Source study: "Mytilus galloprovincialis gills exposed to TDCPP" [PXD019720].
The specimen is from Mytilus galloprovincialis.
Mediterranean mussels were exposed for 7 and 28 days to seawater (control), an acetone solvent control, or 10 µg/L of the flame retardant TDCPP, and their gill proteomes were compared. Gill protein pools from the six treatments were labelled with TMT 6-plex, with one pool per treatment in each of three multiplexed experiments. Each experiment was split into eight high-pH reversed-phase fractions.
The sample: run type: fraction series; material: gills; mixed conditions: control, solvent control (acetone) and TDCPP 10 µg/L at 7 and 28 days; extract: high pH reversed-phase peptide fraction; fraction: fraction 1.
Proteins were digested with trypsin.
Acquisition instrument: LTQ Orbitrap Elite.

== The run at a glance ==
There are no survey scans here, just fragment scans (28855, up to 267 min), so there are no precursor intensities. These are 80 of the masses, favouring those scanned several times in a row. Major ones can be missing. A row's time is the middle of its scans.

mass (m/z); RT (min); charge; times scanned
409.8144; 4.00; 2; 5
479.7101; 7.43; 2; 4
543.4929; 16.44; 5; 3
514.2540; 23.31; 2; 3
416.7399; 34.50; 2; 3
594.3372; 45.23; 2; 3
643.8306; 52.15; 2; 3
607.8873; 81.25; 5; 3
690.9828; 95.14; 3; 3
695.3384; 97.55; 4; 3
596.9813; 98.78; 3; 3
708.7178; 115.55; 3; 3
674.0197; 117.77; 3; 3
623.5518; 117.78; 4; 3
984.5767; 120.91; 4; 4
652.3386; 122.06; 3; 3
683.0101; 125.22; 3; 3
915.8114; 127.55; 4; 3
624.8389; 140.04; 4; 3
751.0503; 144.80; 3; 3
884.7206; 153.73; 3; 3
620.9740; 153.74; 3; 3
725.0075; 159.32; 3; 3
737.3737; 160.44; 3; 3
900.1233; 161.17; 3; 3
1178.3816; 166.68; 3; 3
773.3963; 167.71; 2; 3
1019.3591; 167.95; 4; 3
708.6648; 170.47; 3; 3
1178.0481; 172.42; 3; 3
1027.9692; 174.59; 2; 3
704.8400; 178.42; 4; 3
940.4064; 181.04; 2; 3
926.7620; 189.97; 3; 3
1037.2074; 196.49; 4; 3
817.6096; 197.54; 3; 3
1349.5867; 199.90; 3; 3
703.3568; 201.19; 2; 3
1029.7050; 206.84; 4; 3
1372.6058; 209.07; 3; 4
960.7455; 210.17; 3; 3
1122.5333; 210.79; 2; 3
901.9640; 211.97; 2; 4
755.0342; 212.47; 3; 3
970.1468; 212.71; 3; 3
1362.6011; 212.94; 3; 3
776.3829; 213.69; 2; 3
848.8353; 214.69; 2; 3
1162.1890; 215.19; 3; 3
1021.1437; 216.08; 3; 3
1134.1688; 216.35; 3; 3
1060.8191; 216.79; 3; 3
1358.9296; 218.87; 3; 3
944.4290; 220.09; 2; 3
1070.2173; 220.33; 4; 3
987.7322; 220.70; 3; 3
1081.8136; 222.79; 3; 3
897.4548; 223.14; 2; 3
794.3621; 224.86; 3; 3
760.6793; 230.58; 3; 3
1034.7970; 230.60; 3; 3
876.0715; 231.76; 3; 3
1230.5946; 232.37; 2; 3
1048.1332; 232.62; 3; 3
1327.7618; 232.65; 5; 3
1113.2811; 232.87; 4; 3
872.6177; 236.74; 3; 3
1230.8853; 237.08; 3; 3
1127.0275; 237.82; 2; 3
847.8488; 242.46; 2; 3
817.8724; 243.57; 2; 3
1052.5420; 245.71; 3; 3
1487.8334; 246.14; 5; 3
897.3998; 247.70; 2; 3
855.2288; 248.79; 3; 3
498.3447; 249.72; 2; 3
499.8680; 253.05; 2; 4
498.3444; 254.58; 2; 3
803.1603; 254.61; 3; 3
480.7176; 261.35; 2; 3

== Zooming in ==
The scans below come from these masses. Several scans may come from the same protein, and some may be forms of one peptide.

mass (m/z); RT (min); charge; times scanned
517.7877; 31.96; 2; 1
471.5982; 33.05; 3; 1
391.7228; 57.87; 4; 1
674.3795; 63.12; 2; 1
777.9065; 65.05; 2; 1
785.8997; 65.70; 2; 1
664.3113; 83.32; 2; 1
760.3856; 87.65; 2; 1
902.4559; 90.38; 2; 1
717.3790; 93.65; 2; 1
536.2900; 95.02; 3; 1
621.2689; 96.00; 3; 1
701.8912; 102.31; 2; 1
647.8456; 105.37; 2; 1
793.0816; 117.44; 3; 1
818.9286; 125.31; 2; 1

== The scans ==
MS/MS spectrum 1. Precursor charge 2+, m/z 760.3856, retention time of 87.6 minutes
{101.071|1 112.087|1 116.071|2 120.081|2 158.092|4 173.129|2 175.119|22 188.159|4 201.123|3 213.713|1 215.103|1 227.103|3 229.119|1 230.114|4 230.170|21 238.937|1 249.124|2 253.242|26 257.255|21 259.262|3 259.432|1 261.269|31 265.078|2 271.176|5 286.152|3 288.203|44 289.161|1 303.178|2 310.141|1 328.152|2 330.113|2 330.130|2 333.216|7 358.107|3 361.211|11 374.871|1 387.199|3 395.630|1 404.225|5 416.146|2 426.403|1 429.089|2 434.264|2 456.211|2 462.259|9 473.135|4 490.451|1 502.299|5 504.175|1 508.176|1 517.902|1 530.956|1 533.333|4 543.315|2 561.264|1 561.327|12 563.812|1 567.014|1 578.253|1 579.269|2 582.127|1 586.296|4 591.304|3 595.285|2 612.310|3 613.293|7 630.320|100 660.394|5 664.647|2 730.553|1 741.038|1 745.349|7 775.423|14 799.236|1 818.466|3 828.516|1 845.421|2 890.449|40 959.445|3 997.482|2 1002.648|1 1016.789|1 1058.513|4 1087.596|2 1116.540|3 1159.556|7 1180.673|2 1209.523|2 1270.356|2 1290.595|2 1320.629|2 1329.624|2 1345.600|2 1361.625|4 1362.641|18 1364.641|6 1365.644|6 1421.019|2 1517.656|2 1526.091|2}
Peak annotations: 175.12 y_1 +R, 303.18 y_2 +Q, 404.23 y_3 +T, 630.32 y_5 +PE, 745.35 y_6 +D, 959.45 y_8 +VD, 1058.51 y_9 +V, 1159.56 y_10 +T, 361.21 b_1 +[TMT6plex]-M, 462.26 b_2 +T, 561.33 b_3 +V, 660.39 b_4 +V, 775.42 b_5 +D, 890.45 b_6 +D, 1116.54 b_8 +PE, 158.09 y_1-NH3, 286.15 y_2-NH3, 387.20 y_3-NH3, 612.31 y_5-H2O, 613.29 y_5-NH3, 543.32 b_3-H2O, 333.22 a_1, 434.26 a_2, 533.33 a_3, 173.13 int TV-CO, 201.12 int TV, 215.10 int VD, 227.10 int PE, 230.11 int TQ, 310.14 int PET-H2O, 328.15 int PET, 330.13 int VDD, 456.21 int PETQ, 101.07 immonium Q, 112.09 immonium R-NH3, 230.17 whole tag
Peptide matches:
#1 [TMT6plex]-MTVVDDPETQR | 99%

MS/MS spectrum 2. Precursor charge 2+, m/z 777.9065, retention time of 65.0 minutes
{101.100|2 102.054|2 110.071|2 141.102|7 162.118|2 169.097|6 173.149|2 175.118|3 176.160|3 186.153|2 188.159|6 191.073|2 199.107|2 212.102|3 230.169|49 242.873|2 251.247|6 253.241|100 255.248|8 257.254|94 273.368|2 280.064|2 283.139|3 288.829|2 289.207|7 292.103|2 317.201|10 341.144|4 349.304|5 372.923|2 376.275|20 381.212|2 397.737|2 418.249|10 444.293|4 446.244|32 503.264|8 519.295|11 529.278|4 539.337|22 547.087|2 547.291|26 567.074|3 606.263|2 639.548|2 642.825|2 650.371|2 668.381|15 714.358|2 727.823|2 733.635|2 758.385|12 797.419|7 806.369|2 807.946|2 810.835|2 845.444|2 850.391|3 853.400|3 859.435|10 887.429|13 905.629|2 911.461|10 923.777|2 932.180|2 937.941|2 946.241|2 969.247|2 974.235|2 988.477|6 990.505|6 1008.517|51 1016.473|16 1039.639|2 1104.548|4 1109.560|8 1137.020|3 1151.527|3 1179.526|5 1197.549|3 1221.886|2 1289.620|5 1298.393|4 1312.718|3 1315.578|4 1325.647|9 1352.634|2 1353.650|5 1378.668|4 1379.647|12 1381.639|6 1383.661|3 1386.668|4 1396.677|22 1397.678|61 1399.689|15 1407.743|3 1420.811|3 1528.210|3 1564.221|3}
Peak annotations: 376.28 y_1 +K[TMT6plex], 539.34 y_2 +Y, 668.38 y_3 +E, 797.42 y_4 +E, 911.46 y_5 +N, 1008.52 y_6 +P, 1109.56 y_7 +T, 317.20 b_1 +[TMT6plex]-S, 446.24 b_2 +E, 547.29 b_3 +T, 758.39 b_5 +PN, 887.43 b_6 +E, 1016.47 b_7 +E, 1179.53 b_8 +Y, 650.37 y_3-H2O, 990.51 y_6-H2O, 529.28 b_3-H2O, 289.21 a_1, 418.25 a_2, 519.30 a_3, 859.44 a_6, 988.48 a_7, 341.14 int PNE, 102.05 immonium E, 230.17 whole tag
Peptide matches:
#1 [TMT6plex]-SETPNEEYK[TMT6plex] | 99%

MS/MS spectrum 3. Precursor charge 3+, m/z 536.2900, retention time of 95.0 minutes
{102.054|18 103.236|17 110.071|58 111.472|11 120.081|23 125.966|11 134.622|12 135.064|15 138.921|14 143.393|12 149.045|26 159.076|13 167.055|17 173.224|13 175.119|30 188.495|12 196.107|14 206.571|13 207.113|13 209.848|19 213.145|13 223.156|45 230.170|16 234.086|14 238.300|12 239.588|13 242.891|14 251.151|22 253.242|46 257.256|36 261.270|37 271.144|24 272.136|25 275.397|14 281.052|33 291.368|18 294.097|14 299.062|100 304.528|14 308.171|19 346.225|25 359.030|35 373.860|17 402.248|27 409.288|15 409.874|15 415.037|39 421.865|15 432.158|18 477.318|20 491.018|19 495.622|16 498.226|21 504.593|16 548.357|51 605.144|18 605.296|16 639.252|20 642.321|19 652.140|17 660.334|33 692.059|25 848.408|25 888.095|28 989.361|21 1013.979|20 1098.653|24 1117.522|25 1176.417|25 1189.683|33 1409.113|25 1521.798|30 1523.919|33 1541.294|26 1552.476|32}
Peak annotations: 175.12 y_1 +R, 402.25 y_3 +LN, 660.33 y_5 +EE, 251.15 b_2 +HI, 477.32 b_4 +LL, 548.36 b_5 +A, 272.14 y_2-NH3, 642.32 y_5-H2O, 346.23 b_3-H2O, 223.16 a_2, 102.05 immonium E, 110.07 immonium H
Peptide matches:
#1 HILLAVANDEELNR | 75%

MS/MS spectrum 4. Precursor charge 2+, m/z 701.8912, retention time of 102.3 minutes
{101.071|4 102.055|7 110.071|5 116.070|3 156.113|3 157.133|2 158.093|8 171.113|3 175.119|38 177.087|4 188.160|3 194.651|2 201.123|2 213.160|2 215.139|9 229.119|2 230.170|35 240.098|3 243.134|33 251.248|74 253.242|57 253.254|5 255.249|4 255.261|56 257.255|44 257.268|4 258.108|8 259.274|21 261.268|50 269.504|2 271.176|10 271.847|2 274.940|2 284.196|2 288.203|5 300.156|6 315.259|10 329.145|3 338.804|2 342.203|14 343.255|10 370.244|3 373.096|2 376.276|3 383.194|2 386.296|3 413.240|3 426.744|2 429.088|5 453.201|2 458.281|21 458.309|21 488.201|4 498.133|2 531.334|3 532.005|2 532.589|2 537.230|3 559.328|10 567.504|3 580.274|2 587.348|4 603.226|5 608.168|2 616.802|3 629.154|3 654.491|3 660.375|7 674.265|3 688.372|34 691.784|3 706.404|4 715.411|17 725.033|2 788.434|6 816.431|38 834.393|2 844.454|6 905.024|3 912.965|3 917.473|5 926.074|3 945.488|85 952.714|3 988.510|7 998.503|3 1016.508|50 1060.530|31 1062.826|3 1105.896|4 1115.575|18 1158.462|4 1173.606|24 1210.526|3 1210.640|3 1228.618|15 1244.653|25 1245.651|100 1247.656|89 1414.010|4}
Peak annotations: 175.12 y_1 +R, 288.20 y_2 +L, 458.31 y_4 +AV, 587.35 y_5 +E, 715.41 y_6 +Q, 844.45 y_7 +E, 1060.53 y_9 +DT, 343.26 b_1 +[TMT6plex]-L, 458.28 b_2 +D, 559.33 b_3 +T, 688.37 b_4 +E, 816.43 b_5 +Q, 1016.51 b_7 +EA, 1115.58 b_8 +V, 158.09 y_1-NH3, 271.18 y_2-NH3, 370.24 y_3-NH3, 998.50 b_7-H2O, 315.26 a_1, 531.33 a_3, 660.38 a_4, 788.43 a_5, 988.51 a_7, 284.20 int AVL, 300.16 int EAV, 329.15 int QEA, 413.24 int EAVL, 488.20 int TEQE, 101.07 immonium Q, 102.06 immonium E, 230.17 whole tag
Peptide matches:
#1 [TMT6plex]-LDTEQEAVLR | 99%

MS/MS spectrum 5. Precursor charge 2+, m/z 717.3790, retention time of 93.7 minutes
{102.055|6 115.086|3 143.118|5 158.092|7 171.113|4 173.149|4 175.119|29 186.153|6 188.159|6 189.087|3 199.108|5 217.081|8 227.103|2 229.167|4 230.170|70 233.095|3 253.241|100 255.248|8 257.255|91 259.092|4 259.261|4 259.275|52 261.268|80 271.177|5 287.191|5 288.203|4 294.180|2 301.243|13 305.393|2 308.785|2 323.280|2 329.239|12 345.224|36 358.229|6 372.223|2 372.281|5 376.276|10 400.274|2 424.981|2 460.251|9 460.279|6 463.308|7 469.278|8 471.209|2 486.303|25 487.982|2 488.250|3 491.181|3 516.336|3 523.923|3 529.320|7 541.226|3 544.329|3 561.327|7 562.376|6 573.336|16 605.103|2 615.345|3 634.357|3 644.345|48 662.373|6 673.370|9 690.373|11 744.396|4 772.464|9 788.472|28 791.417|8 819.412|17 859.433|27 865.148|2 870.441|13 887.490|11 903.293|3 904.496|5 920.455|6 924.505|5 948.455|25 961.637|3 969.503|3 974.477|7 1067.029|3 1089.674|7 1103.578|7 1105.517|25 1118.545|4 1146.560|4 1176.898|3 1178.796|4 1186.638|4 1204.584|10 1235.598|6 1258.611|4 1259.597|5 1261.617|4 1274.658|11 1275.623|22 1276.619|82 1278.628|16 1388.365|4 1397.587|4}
Peak annotations: 175.12 y_1 +R, 288.20 y_2 +I, 486.30 y_4 +PT, 615.35 y_5 +E, 744.40 y_6 +E, 974.48 y_8 +TE, 1105.52 y_9 +M, 329.24 b_1 +[TMT6plex]-V, 460.28 b_2 +M, 561.33 b_3 +T, 690.37 b_4 +E, 819.41 b_5 +E, 948.46 b_6 +E, 1146.56 b_8 +PT, 158.09 y_1-NH3, 271.18 y_2-NH3, 372.22 y_3-NH3, 469.28 y_4-NH3, 301.24 a_1, 662.37 a_4, 791.42 a_5, 920.46 a_6, 102.06 immonium E, 230.17 whole tag
Peptide matches:
#1 [TMT6plex]-VMTEEEPTIR | 99%

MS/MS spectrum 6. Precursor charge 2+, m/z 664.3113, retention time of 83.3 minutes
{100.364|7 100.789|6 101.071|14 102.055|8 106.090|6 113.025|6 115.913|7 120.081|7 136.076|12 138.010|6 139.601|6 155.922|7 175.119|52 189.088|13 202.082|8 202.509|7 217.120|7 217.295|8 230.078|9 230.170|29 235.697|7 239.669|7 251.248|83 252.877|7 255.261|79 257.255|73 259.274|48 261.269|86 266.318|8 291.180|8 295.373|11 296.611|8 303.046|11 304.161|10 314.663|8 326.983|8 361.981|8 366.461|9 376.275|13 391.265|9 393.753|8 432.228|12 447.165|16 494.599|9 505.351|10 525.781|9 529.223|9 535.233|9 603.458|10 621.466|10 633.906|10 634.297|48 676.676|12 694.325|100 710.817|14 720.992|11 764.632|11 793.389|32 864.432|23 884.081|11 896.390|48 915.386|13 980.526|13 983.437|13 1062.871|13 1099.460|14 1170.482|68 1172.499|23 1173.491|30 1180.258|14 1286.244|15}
Peak annotations: 175.12 y_1 +R, 304.16 y_2 +E, 535.23 y_4 +AC[Carbamidomethyl], 634.30 y_5 +V, 896.39 y_7 +FD, 432.23 b_2 +[TMT6plex]-SD, 694.33 b_4 +FD, 793.39 b_5 +V, 864.43 b_6 +A, 447.17 y_3-NH3, 102.06 immonium E, 120.08 immonium F, 230.17 whole tag
Peptide matches:
#1 [TMT6plex]-SDFDVAC[Carbamidomethyl]ER | 98%

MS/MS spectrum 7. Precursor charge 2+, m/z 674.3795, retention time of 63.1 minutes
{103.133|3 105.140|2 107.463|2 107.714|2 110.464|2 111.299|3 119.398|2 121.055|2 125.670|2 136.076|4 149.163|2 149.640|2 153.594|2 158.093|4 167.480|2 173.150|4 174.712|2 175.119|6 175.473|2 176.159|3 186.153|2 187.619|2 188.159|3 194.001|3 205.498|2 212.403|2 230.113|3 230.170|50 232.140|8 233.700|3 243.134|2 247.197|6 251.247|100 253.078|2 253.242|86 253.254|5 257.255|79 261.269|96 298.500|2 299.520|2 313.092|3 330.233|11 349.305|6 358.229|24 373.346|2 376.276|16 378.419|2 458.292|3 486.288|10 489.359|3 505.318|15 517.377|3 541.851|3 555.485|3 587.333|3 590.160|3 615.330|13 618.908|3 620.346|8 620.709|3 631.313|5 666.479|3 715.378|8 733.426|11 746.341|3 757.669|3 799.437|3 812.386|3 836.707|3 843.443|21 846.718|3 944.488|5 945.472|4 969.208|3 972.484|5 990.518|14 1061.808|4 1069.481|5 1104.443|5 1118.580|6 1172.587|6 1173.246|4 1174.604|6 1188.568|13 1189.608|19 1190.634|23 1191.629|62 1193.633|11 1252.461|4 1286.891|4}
Peak annotations: 376.28 y_1 +K[TMT6plex], 505.32 y_2 +E, 620.35 y_3 +D, 733.43 y_4 +L, 358.23 b_1 +[TMT6plex]-Q, 486.29 b_2 +Q, 615.33 b_3 +E, 843.44 b_5 +LD, 972.48 b_6 +E, 330.23 a_1, 458.29 a_2, 587.33 a_3, 944.49 a_6, 230.17 whole tag
Peptide matches:
#1 [TMT6plex]-QQELDEK[TMT6plex] | 98%

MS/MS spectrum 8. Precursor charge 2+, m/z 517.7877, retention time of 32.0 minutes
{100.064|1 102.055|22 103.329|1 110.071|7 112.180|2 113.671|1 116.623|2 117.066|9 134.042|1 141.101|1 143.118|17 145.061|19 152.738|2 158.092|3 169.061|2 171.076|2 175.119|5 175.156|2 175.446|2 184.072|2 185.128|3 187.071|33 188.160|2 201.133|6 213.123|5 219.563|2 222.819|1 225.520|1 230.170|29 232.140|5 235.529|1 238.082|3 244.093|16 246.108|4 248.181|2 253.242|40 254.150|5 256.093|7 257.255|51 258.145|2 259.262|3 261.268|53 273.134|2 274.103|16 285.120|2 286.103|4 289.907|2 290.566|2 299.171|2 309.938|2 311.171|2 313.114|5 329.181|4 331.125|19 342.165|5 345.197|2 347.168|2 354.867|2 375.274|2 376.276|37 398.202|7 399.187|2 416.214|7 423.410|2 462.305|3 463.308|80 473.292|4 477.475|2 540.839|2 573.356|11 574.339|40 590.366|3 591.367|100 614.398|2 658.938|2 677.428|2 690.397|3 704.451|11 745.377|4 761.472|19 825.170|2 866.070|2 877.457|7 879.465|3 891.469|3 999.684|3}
Peak annotations: 376.28 y_1 +K[TMT6plex], 463.31 y_2 +S, 591.37 y_3 +Q, 704.45 y_4 +I, 761.47 y_5 +G, 145.06 b_2 +SG, 274.10 b_3 +E, 331.13 b_4 +G, 573.36 y_3-H2O, 574.34 y_3-NH3, 256.09 b_3-H2O, 313.11 b_4-H2O, 117.07 a_2, 246.11 a_3, 169.06 int GE-H2O, 187.07 int GE, 244.09 int GEG, 299.17 int GIQ, 311.17 int IQS-H2O, 329.18 int IQS, 102.06 immonium E, 230.17 whole tag
Peptide matches:
#1 SGEGIQSK[TMT6plex] | 99%

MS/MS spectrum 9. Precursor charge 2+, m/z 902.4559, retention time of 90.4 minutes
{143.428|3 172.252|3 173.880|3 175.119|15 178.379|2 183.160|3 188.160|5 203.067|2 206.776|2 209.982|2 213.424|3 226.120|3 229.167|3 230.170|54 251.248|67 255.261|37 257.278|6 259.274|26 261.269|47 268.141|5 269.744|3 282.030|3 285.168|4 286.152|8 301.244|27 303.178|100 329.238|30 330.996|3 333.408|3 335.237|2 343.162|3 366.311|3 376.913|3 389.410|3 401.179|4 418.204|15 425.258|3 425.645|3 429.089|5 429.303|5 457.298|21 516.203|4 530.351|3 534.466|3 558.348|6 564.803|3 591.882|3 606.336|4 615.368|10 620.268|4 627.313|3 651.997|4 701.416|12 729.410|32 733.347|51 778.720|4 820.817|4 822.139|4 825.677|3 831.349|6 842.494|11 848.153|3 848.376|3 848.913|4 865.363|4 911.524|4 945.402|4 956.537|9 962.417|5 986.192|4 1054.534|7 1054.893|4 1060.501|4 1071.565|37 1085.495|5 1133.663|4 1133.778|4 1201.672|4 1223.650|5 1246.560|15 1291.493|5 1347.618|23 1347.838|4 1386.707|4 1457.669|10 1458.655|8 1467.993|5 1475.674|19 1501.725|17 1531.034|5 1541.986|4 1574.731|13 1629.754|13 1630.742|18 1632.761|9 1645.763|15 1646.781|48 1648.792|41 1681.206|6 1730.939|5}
Peak annotations: 175.12 y_1 +R, 303.18 y_2 +Q, 418.20 y_3 +D, 620.27 y_5 +SD, 733.35 y_6 +L, 848.38 y_7 +D, 962.42 y_8 +N, 1246.56 y_11 +GNI, 1347.62 y_12 +T, 1475.67 y_13 +Q, 329.24 b_1 +[TMT6plex]-V, 457.30 b_2 +Q, 558.35 b_3 +T, 615.37 b_4 +G, 729.41 b_5 +N, 842.49 b_6 +I, 956.54 b_7 +N, 1071.57 b_8 +D, 1386.71 b_11 +LSD, 1501.73 b_12 +D, 285.17 y_2-H2O, 286.15 y_2-NH3, 401.18 y_3-NH3, 516.20 y_4-NH3, 831.35 y_7-NH3, 1457.67 y_13-H2O, 1458.66 y_13-NH3, 1054.53 b_8-NH3, 301.24 a_1, 429.30 a_2, 530.35 a_3, 701.42 a_5, 203.07 int SD, 343.16 int IND, 230.17 whole tag
Peptide matches:
#1 [TMT6plex]-VQTGNINDLSDDQR | 99%

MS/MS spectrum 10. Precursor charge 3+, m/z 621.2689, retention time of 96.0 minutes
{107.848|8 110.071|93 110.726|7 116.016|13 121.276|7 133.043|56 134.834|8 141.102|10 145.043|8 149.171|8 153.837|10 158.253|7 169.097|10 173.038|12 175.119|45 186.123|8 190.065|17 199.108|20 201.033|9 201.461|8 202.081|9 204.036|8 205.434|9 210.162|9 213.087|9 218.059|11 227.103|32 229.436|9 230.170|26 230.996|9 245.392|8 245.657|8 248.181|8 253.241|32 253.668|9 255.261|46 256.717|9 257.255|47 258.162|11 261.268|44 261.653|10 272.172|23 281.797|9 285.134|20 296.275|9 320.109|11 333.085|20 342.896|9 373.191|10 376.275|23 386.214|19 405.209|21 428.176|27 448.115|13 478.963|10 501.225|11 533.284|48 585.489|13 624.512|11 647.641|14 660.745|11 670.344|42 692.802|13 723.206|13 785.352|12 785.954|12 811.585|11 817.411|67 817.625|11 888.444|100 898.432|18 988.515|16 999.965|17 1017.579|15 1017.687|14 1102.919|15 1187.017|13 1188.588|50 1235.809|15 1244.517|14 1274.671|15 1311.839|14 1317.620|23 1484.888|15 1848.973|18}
Peak annotations: 175.12 y_1 +R, 272.17 y_2 +P, 386.21 y_3 +N, 533.28 y_4 +F, 670.34 y_5 +H, 817.41 y_6 +F, 888.44 y_7 +A, 1188.59 y_10 +SNV, 1317.62 y_11 +E, 218.06 b_2 +C[Carbamidomethyl]G, 333.09 b_3 +D, 448.12 b_4 +D, 133.04 a_1, 190.07 a_2, 428.18 int PESN, 110.07 immonium H
Peptide matches:
#1 C[Carbamidomethyl]GDDPESNVAFHFNPR | 99%

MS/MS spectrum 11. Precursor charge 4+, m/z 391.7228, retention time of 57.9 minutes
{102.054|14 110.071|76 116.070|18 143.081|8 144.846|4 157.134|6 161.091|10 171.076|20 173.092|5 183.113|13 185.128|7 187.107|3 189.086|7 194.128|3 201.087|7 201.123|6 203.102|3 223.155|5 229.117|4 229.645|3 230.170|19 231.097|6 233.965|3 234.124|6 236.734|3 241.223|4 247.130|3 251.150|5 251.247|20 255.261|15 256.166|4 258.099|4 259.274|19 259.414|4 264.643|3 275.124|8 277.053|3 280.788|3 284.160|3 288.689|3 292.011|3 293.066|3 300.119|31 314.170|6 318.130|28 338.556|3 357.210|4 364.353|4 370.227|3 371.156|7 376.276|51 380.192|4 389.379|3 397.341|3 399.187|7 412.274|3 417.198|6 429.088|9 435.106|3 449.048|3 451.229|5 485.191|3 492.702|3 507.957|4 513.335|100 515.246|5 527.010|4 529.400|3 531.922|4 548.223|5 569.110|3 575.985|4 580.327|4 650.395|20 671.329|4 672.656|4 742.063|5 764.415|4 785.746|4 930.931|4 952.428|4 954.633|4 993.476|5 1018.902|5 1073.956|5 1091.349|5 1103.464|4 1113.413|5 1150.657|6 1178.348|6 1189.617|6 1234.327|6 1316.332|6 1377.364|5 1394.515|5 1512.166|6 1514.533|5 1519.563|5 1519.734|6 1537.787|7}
Peak annotations: 376.28 y_1 +K[TMT6plex], 513.34 y_2 +H, 650.40 y_3 +H, 189.09 b_2 +ST, 318.13 b_3 +E, 417.20 b_4 +V, 171.08 b_2-H2O, 300.12 b_3-H2O, 399.19 b_4-H2O, 161.09 a_2, 157.13 int AL-CO, 173.09 int AE-CO, 185.13 int AL, 201.09 int AE, 201.12 int EV-CO, 203.10 int TE-CO, 223.16 int IH-CO, 229.12 int EV, 231.10 int TE, 247.13 int HH-CO, 251.15 int IH, 256.17 int ALA, 275.12 int HH, 314.17 int LAE, 380.19 int EIH, 451.23 int AEIH, 102.05 immonium E, 110.07 immonium H, 230.17 whole tag
Peptide matches:
#1 STEVALAEIHHK[TMT6plex] | 99%

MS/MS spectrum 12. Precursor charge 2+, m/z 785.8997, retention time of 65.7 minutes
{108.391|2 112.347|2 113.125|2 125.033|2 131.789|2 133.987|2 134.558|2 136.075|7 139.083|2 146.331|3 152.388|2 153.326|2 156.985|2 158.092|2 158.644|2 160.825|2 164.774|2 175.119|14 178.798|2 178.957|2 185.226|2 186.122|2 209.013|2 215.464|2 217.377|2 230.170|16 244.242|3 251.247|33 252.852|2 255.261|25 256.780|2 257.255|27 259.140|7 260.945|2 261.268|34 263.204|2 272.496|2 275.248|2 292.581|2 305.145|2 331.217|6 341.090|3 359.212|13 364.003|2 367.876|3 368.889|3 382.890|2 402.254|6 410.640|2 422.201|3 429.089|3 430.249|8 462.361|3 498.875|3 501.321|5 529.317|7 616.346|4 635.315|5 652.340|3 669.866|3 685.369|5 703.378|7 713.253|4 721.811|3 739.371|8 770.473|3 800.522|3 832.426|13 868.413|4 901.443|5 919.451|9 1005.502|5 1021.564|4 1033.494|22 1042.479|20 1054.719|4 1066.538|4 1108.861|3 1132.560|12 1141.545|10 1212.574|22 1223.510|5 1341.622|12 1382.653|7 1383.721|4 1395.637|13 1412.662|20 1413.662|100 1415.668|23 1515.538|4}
Peak annotations: 175.12 y_1 +R, 652.34 y_5, 739.37 y_6 +S, 868.41 y_7 +E, 1042.48 y_9 +SS, 1141.55 y_10 +V, 1212.57 y_11 +A, 359.21 b_1 +[TMT6plex]-E, 430.25 b_2 +A, 529.32 b_3 +V, 616.35 b_4 +S, 703.38 b_5 +S, 832.43 b_6 +E, 919.45 b_7 +S, 1033.49 b_8 +N, 1132.56 b_9 +V, 158.09 y_1-NH3, 259.14 y_2-NH3, 422.20 y_3-NH3, 635.32 y_5-NH3, 685.37 b_5-H2O, 901.44 b_7-H2O, 331.22 a_1, 402.25 a_2, 501.32 a_3, 1005.50 a_8, 136.08 immonium Y, 230.17 whole tag
Peptide matches:
#1 [TMT6plex]-EAVSSESNVYTR | 99%

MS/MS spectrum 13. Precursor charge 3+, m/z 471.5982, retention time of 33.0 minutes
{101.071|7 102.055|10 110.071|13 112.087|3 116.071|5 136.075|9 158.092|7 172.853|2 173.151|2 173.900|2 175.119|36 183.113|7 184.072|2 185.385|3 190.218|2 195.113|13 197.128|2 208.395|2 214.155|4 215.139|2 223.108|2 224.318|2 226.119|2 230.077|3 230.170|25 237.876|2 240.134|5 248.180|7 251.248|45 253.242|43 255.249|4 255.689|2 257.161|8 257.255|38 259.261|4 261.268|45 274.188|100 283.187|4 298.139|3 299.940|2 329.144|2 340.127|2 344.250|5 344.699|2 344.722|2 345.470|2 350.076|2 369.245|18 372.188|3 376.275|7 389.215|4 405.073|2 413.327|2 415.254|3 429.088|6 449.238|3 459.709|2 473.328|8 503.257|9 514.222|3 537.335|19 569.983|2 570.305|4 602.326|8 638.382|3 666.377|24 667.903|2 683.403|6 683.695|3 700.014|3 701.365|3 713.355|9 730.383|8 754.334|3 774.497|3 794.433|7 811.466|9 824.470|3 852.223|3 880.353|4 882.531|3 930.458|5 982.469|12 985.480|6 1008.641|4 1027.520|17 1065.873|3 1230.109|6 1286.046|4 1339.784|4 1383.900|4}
Peak annotations: 175.12 y_1 +R, 274.19 y_2 +V, 389.22 y_3 +D, 195.11 y_3++, 503.26 y_4 +N, 602.33 y_5 +V, 730.38 y_6 +Q, 930.46 y_8 +AE, 1027.52 y_9 +P, 683.40 b_4, 811.47 b_5 +Q, 570.31 b_8++ +VND, 158.09 y_1-NH3, 257.16 y_2-NH3, 372.19 y_3-NH3, 713.36 y_6-NH3, 537.34 b_3-NH3, 666.38 b_4-NH3, 794.43 b_5-NH3, 298.14 int PAE, 329.14 int AEQ, 101.07 immonium Q, 102.06 immonium E, 112.09 immonium R-NH3, 230.17 whole tag
Peptide matches:
#1 [TMT6plex]-RPAEQVNDVR | 99%

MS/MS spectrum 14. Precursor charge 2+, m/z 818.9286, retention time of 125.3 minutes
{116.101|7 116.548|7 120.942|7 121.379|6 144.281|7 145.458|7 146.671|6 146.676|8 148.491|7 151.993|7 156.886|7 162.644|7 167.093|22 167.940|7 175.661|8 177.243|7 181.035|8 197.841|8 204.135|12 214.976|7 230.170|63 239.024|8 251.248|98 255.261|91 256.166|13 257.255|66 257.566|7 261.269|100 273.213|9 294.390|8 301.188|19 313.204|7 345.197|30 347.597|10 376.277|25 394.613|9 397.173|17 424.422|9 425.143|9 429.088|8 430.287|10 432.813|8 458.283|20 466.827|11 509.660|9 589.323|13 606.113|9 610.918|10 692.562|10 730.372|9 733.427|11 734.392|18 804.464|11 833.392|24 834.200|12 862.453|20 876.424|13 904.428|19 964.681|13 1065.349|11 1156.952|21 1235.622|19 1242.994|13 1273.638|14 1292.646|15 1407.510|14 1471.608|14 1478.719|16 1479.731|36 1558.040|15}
Peak annotations: 376.28 y_1 +K[TMT6plex], 733.43 y_4 +VEE, 804.46 y_5 +A, 1292.65 y_9, 345.20 b_1 +[TMT6plex]-D, 458.28 b_2 +I, 589.32 b_3 +M, 833.39 b_5 +ED, 904.43 b_6 +A, 430.29 a_2, 230.17 whole tag
Peptide matches:
#1 [TMT6plex]-DIMEDAVEEK[TMT6plex] | 90%

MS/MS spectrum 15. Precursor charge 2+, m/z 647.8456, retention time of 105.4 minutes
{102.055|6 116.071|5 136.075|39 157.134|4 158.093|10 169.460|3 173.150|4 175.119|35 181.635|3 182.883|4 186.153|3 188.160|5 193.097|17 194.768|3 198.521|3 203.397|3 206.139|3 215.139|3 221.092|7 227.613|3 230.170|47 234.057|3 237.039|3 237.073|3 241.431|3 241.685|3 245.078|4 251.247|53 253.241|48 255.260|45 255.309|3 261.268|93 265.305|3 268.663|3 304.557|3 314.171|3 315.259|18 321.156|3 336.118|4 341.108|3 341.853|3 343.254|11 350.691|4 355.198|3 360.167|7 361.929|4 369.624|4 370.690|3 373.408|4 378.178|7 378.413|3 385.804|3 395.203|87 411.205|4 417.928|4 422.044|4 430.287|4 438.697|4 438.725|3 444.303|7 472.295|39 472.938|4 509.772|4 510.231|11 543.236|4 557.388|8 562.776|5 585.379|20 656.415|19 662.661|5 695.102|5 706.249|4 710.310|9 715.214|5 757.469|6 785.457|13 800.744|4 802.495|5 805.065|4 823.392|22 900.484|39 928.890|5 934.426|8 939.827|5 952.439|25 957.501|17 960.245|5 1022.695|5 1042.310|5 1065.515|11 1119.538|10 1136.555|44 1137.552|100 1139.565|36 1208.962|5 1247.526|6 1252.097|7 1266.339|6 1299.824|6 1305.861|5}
Peak annotations: 175.12 y_1 +R, 395.20 y_3 +GY, 510.23 y_4 +D, 710.31 y_6 +AE, 823.39 y_7 +I, 952.44 y_8 +E, 343.25 b_1 +[TMT6plex]-I, 472.30 b_2 +E, 585.38 b_3 +I, 656.42 b_4 +A, 785.46 b_5 +E, 900.48 b_6 +D, 957.50 b_7 +G, 158.09 y_1-NH3, 321.16 y_2-NH3, 378.18 y_3-NH3, 934.43 y_8-H2O, 315.26 a_1, 444.30 a_2, 557.39 a_3, 314.17 int EIA, 336.12 int DGY, 102.06 immonium E, 136.08 immonium Y, 230.17 whole tag
Peptide matches:
#1 [TMT6plex]-IEIAEDGYR | 99%

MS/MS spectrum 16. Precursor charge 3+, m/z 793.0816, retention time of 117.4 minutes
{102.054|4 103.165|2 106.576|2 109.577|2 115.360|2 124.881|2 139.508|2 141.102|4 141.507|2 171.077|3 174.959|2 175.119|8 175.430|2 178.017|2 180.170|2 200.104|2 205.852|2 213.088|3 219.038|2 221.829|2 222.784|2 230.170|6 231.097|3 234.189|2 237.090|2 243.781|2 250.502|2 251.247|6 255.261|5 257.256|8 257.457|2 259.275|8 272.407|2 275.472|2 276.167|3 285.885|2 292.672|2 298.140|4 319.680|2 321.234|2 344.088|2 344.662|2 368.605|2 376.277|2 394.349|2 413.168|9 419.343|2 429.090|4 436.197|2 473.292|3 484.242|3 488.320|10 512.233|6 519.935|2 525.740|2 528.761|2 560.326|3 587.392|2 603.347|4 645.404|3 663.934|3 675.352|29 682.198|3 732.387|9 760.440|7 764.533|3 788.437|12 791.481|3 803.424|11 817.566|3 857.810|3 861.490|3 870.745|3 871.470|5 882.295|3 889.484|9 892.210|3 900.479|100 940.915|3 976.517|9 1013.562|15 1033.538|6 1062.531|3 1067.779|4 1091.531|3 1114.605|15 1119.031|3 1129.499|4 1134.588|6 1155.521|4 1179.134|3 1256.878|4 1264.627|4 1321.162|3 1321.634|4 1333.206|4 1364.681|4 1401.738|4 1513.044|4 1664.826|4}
Peak annotations: 175.12 y_1 +R, 276.17 y_2 +T, 488.32 y_4 +VI, 603.35 y_5 +D, 732.39 y_6 +E, 803.42 y_7 +A, 900.48 y_8 +P, 1013.56 y_9 +L, 1114.61 y_10 +T, 560.33 b_3 +SDK[TMT6plex], 675.35 b_4 +D, 788.44 b_5 +L, 889.48 b_6 +T, 976.52 b_7 +S, 1033.54 b_8 +G, 1134.59 b_9 +T, 1364.68 b_11 +ET, 871.47 b_6-H2O, 760.44 a_5, 861.49 a_6, 213.09 int TE-H2O, 231.10 int TE, 298.14 int PAE, 413.17 int PAED, 473.29 int DK[TMT6plex], 512.23 int PAEDV, 102.05 immonium E, 230.17 whole tag
Peptide matches:
#1 SDK[TMT6plex]DLTSGTETLPAEDVITR | 99%

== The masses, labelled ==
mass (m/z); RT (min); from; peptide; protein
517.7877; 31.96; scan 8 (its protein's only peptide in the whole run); SGEGIQSK[TMT6plex]; Uncharacterized protein (A0A8B6DK78) (rests on one peptide)
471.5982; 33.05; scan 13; [TMT6plex]-RPAEQVNDVR; a variant or close relative of Nebulin (A0A8B6GWS1)
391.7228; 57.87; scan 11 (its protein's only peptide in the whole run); STEVALAEIHHK[TMT6plex]; Radial spoke head protein 4A (A0A8B6FT60) (rests on one peptide)
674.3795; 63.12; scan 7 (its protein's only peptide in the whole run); [TMT6plex]-QQELDEK[TMT6plex]; ATPase AAA-type core domain-containing protein (A0A8B6F3V5) (rests on one peptide)
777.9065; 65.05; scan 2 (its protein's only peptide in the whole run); [TMT6plex]-SETPNEEYK[TMT6plex]; Uncharacterized protein (A0A8B6DMT7) (rests on one peptide)
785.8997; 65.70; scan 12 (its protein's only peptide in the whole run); [TMT6plex]-EAVSSESNVYTR; Importin-5 (A0A8B6EVK6) (rests on one peptide)
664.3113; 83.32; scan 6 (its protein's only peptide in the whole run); [TMT6plex]-SDFDVAC[Carbamidomethyl]ER; Lysophospholipid hydrolase (A0A8B6DMU1) (rests on one peptide)
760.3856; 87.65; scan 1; [TMT6plex]-MTVVDDPETQR; Nebulin (A0A8B6GWS1)
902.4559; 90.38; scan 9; [TMT6plex]-VQTGNINDLSDDQR; phenylalanine--tRNA ligase (A0A8B6EBF2)
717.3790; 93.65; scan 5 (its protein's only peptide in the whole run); [TMT6plex]-VMTEEEPTIR; Sepiapterin reductase (A0A8B6H4Y6) (rests on one peptide)
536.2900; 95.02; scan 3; HILLAVANDEELNR (uncertain); Histone H2A (A0A8B6DKU4), if the peptide is right
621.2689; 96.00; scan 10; C[Carbamidomethyl]GDDPESNVAFHFNPR; Galectin 1 (A0A0C5Q4E5)
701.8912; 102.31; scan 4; [TMT6plex]-LDTEQEAVLR; Uncharacterized protein (A0A8B6EE40)
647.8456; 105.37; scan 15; [TMT6plex]-IEIAEDGYR; Galectin 1 (A0A0C5Q4E5)
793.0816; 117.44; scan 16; SDK[TMT6plex]DLTSGTETLPAEDVITR; Uncharacterized protein (A0A8B6HRU8)
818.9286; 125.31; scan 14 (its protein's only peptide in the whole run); [TMT6plex]-DIMEDAVEEK[TMT6plex]; Syntaxin-binding protein 1 (A0A8B6GDM0) (rests on one peptide)

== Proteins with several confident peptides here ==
- Scans 1 and 13: 2 peptides of Nebulin (MGAL_10B004626, A0A8B6GWS1) or of its close relatives.
- Scans 10 and 15: 2 peptides of Galectin 1 (A0A0C5Q4E5). These scans cover residues 97-105 and 456-471 of its 555 residues.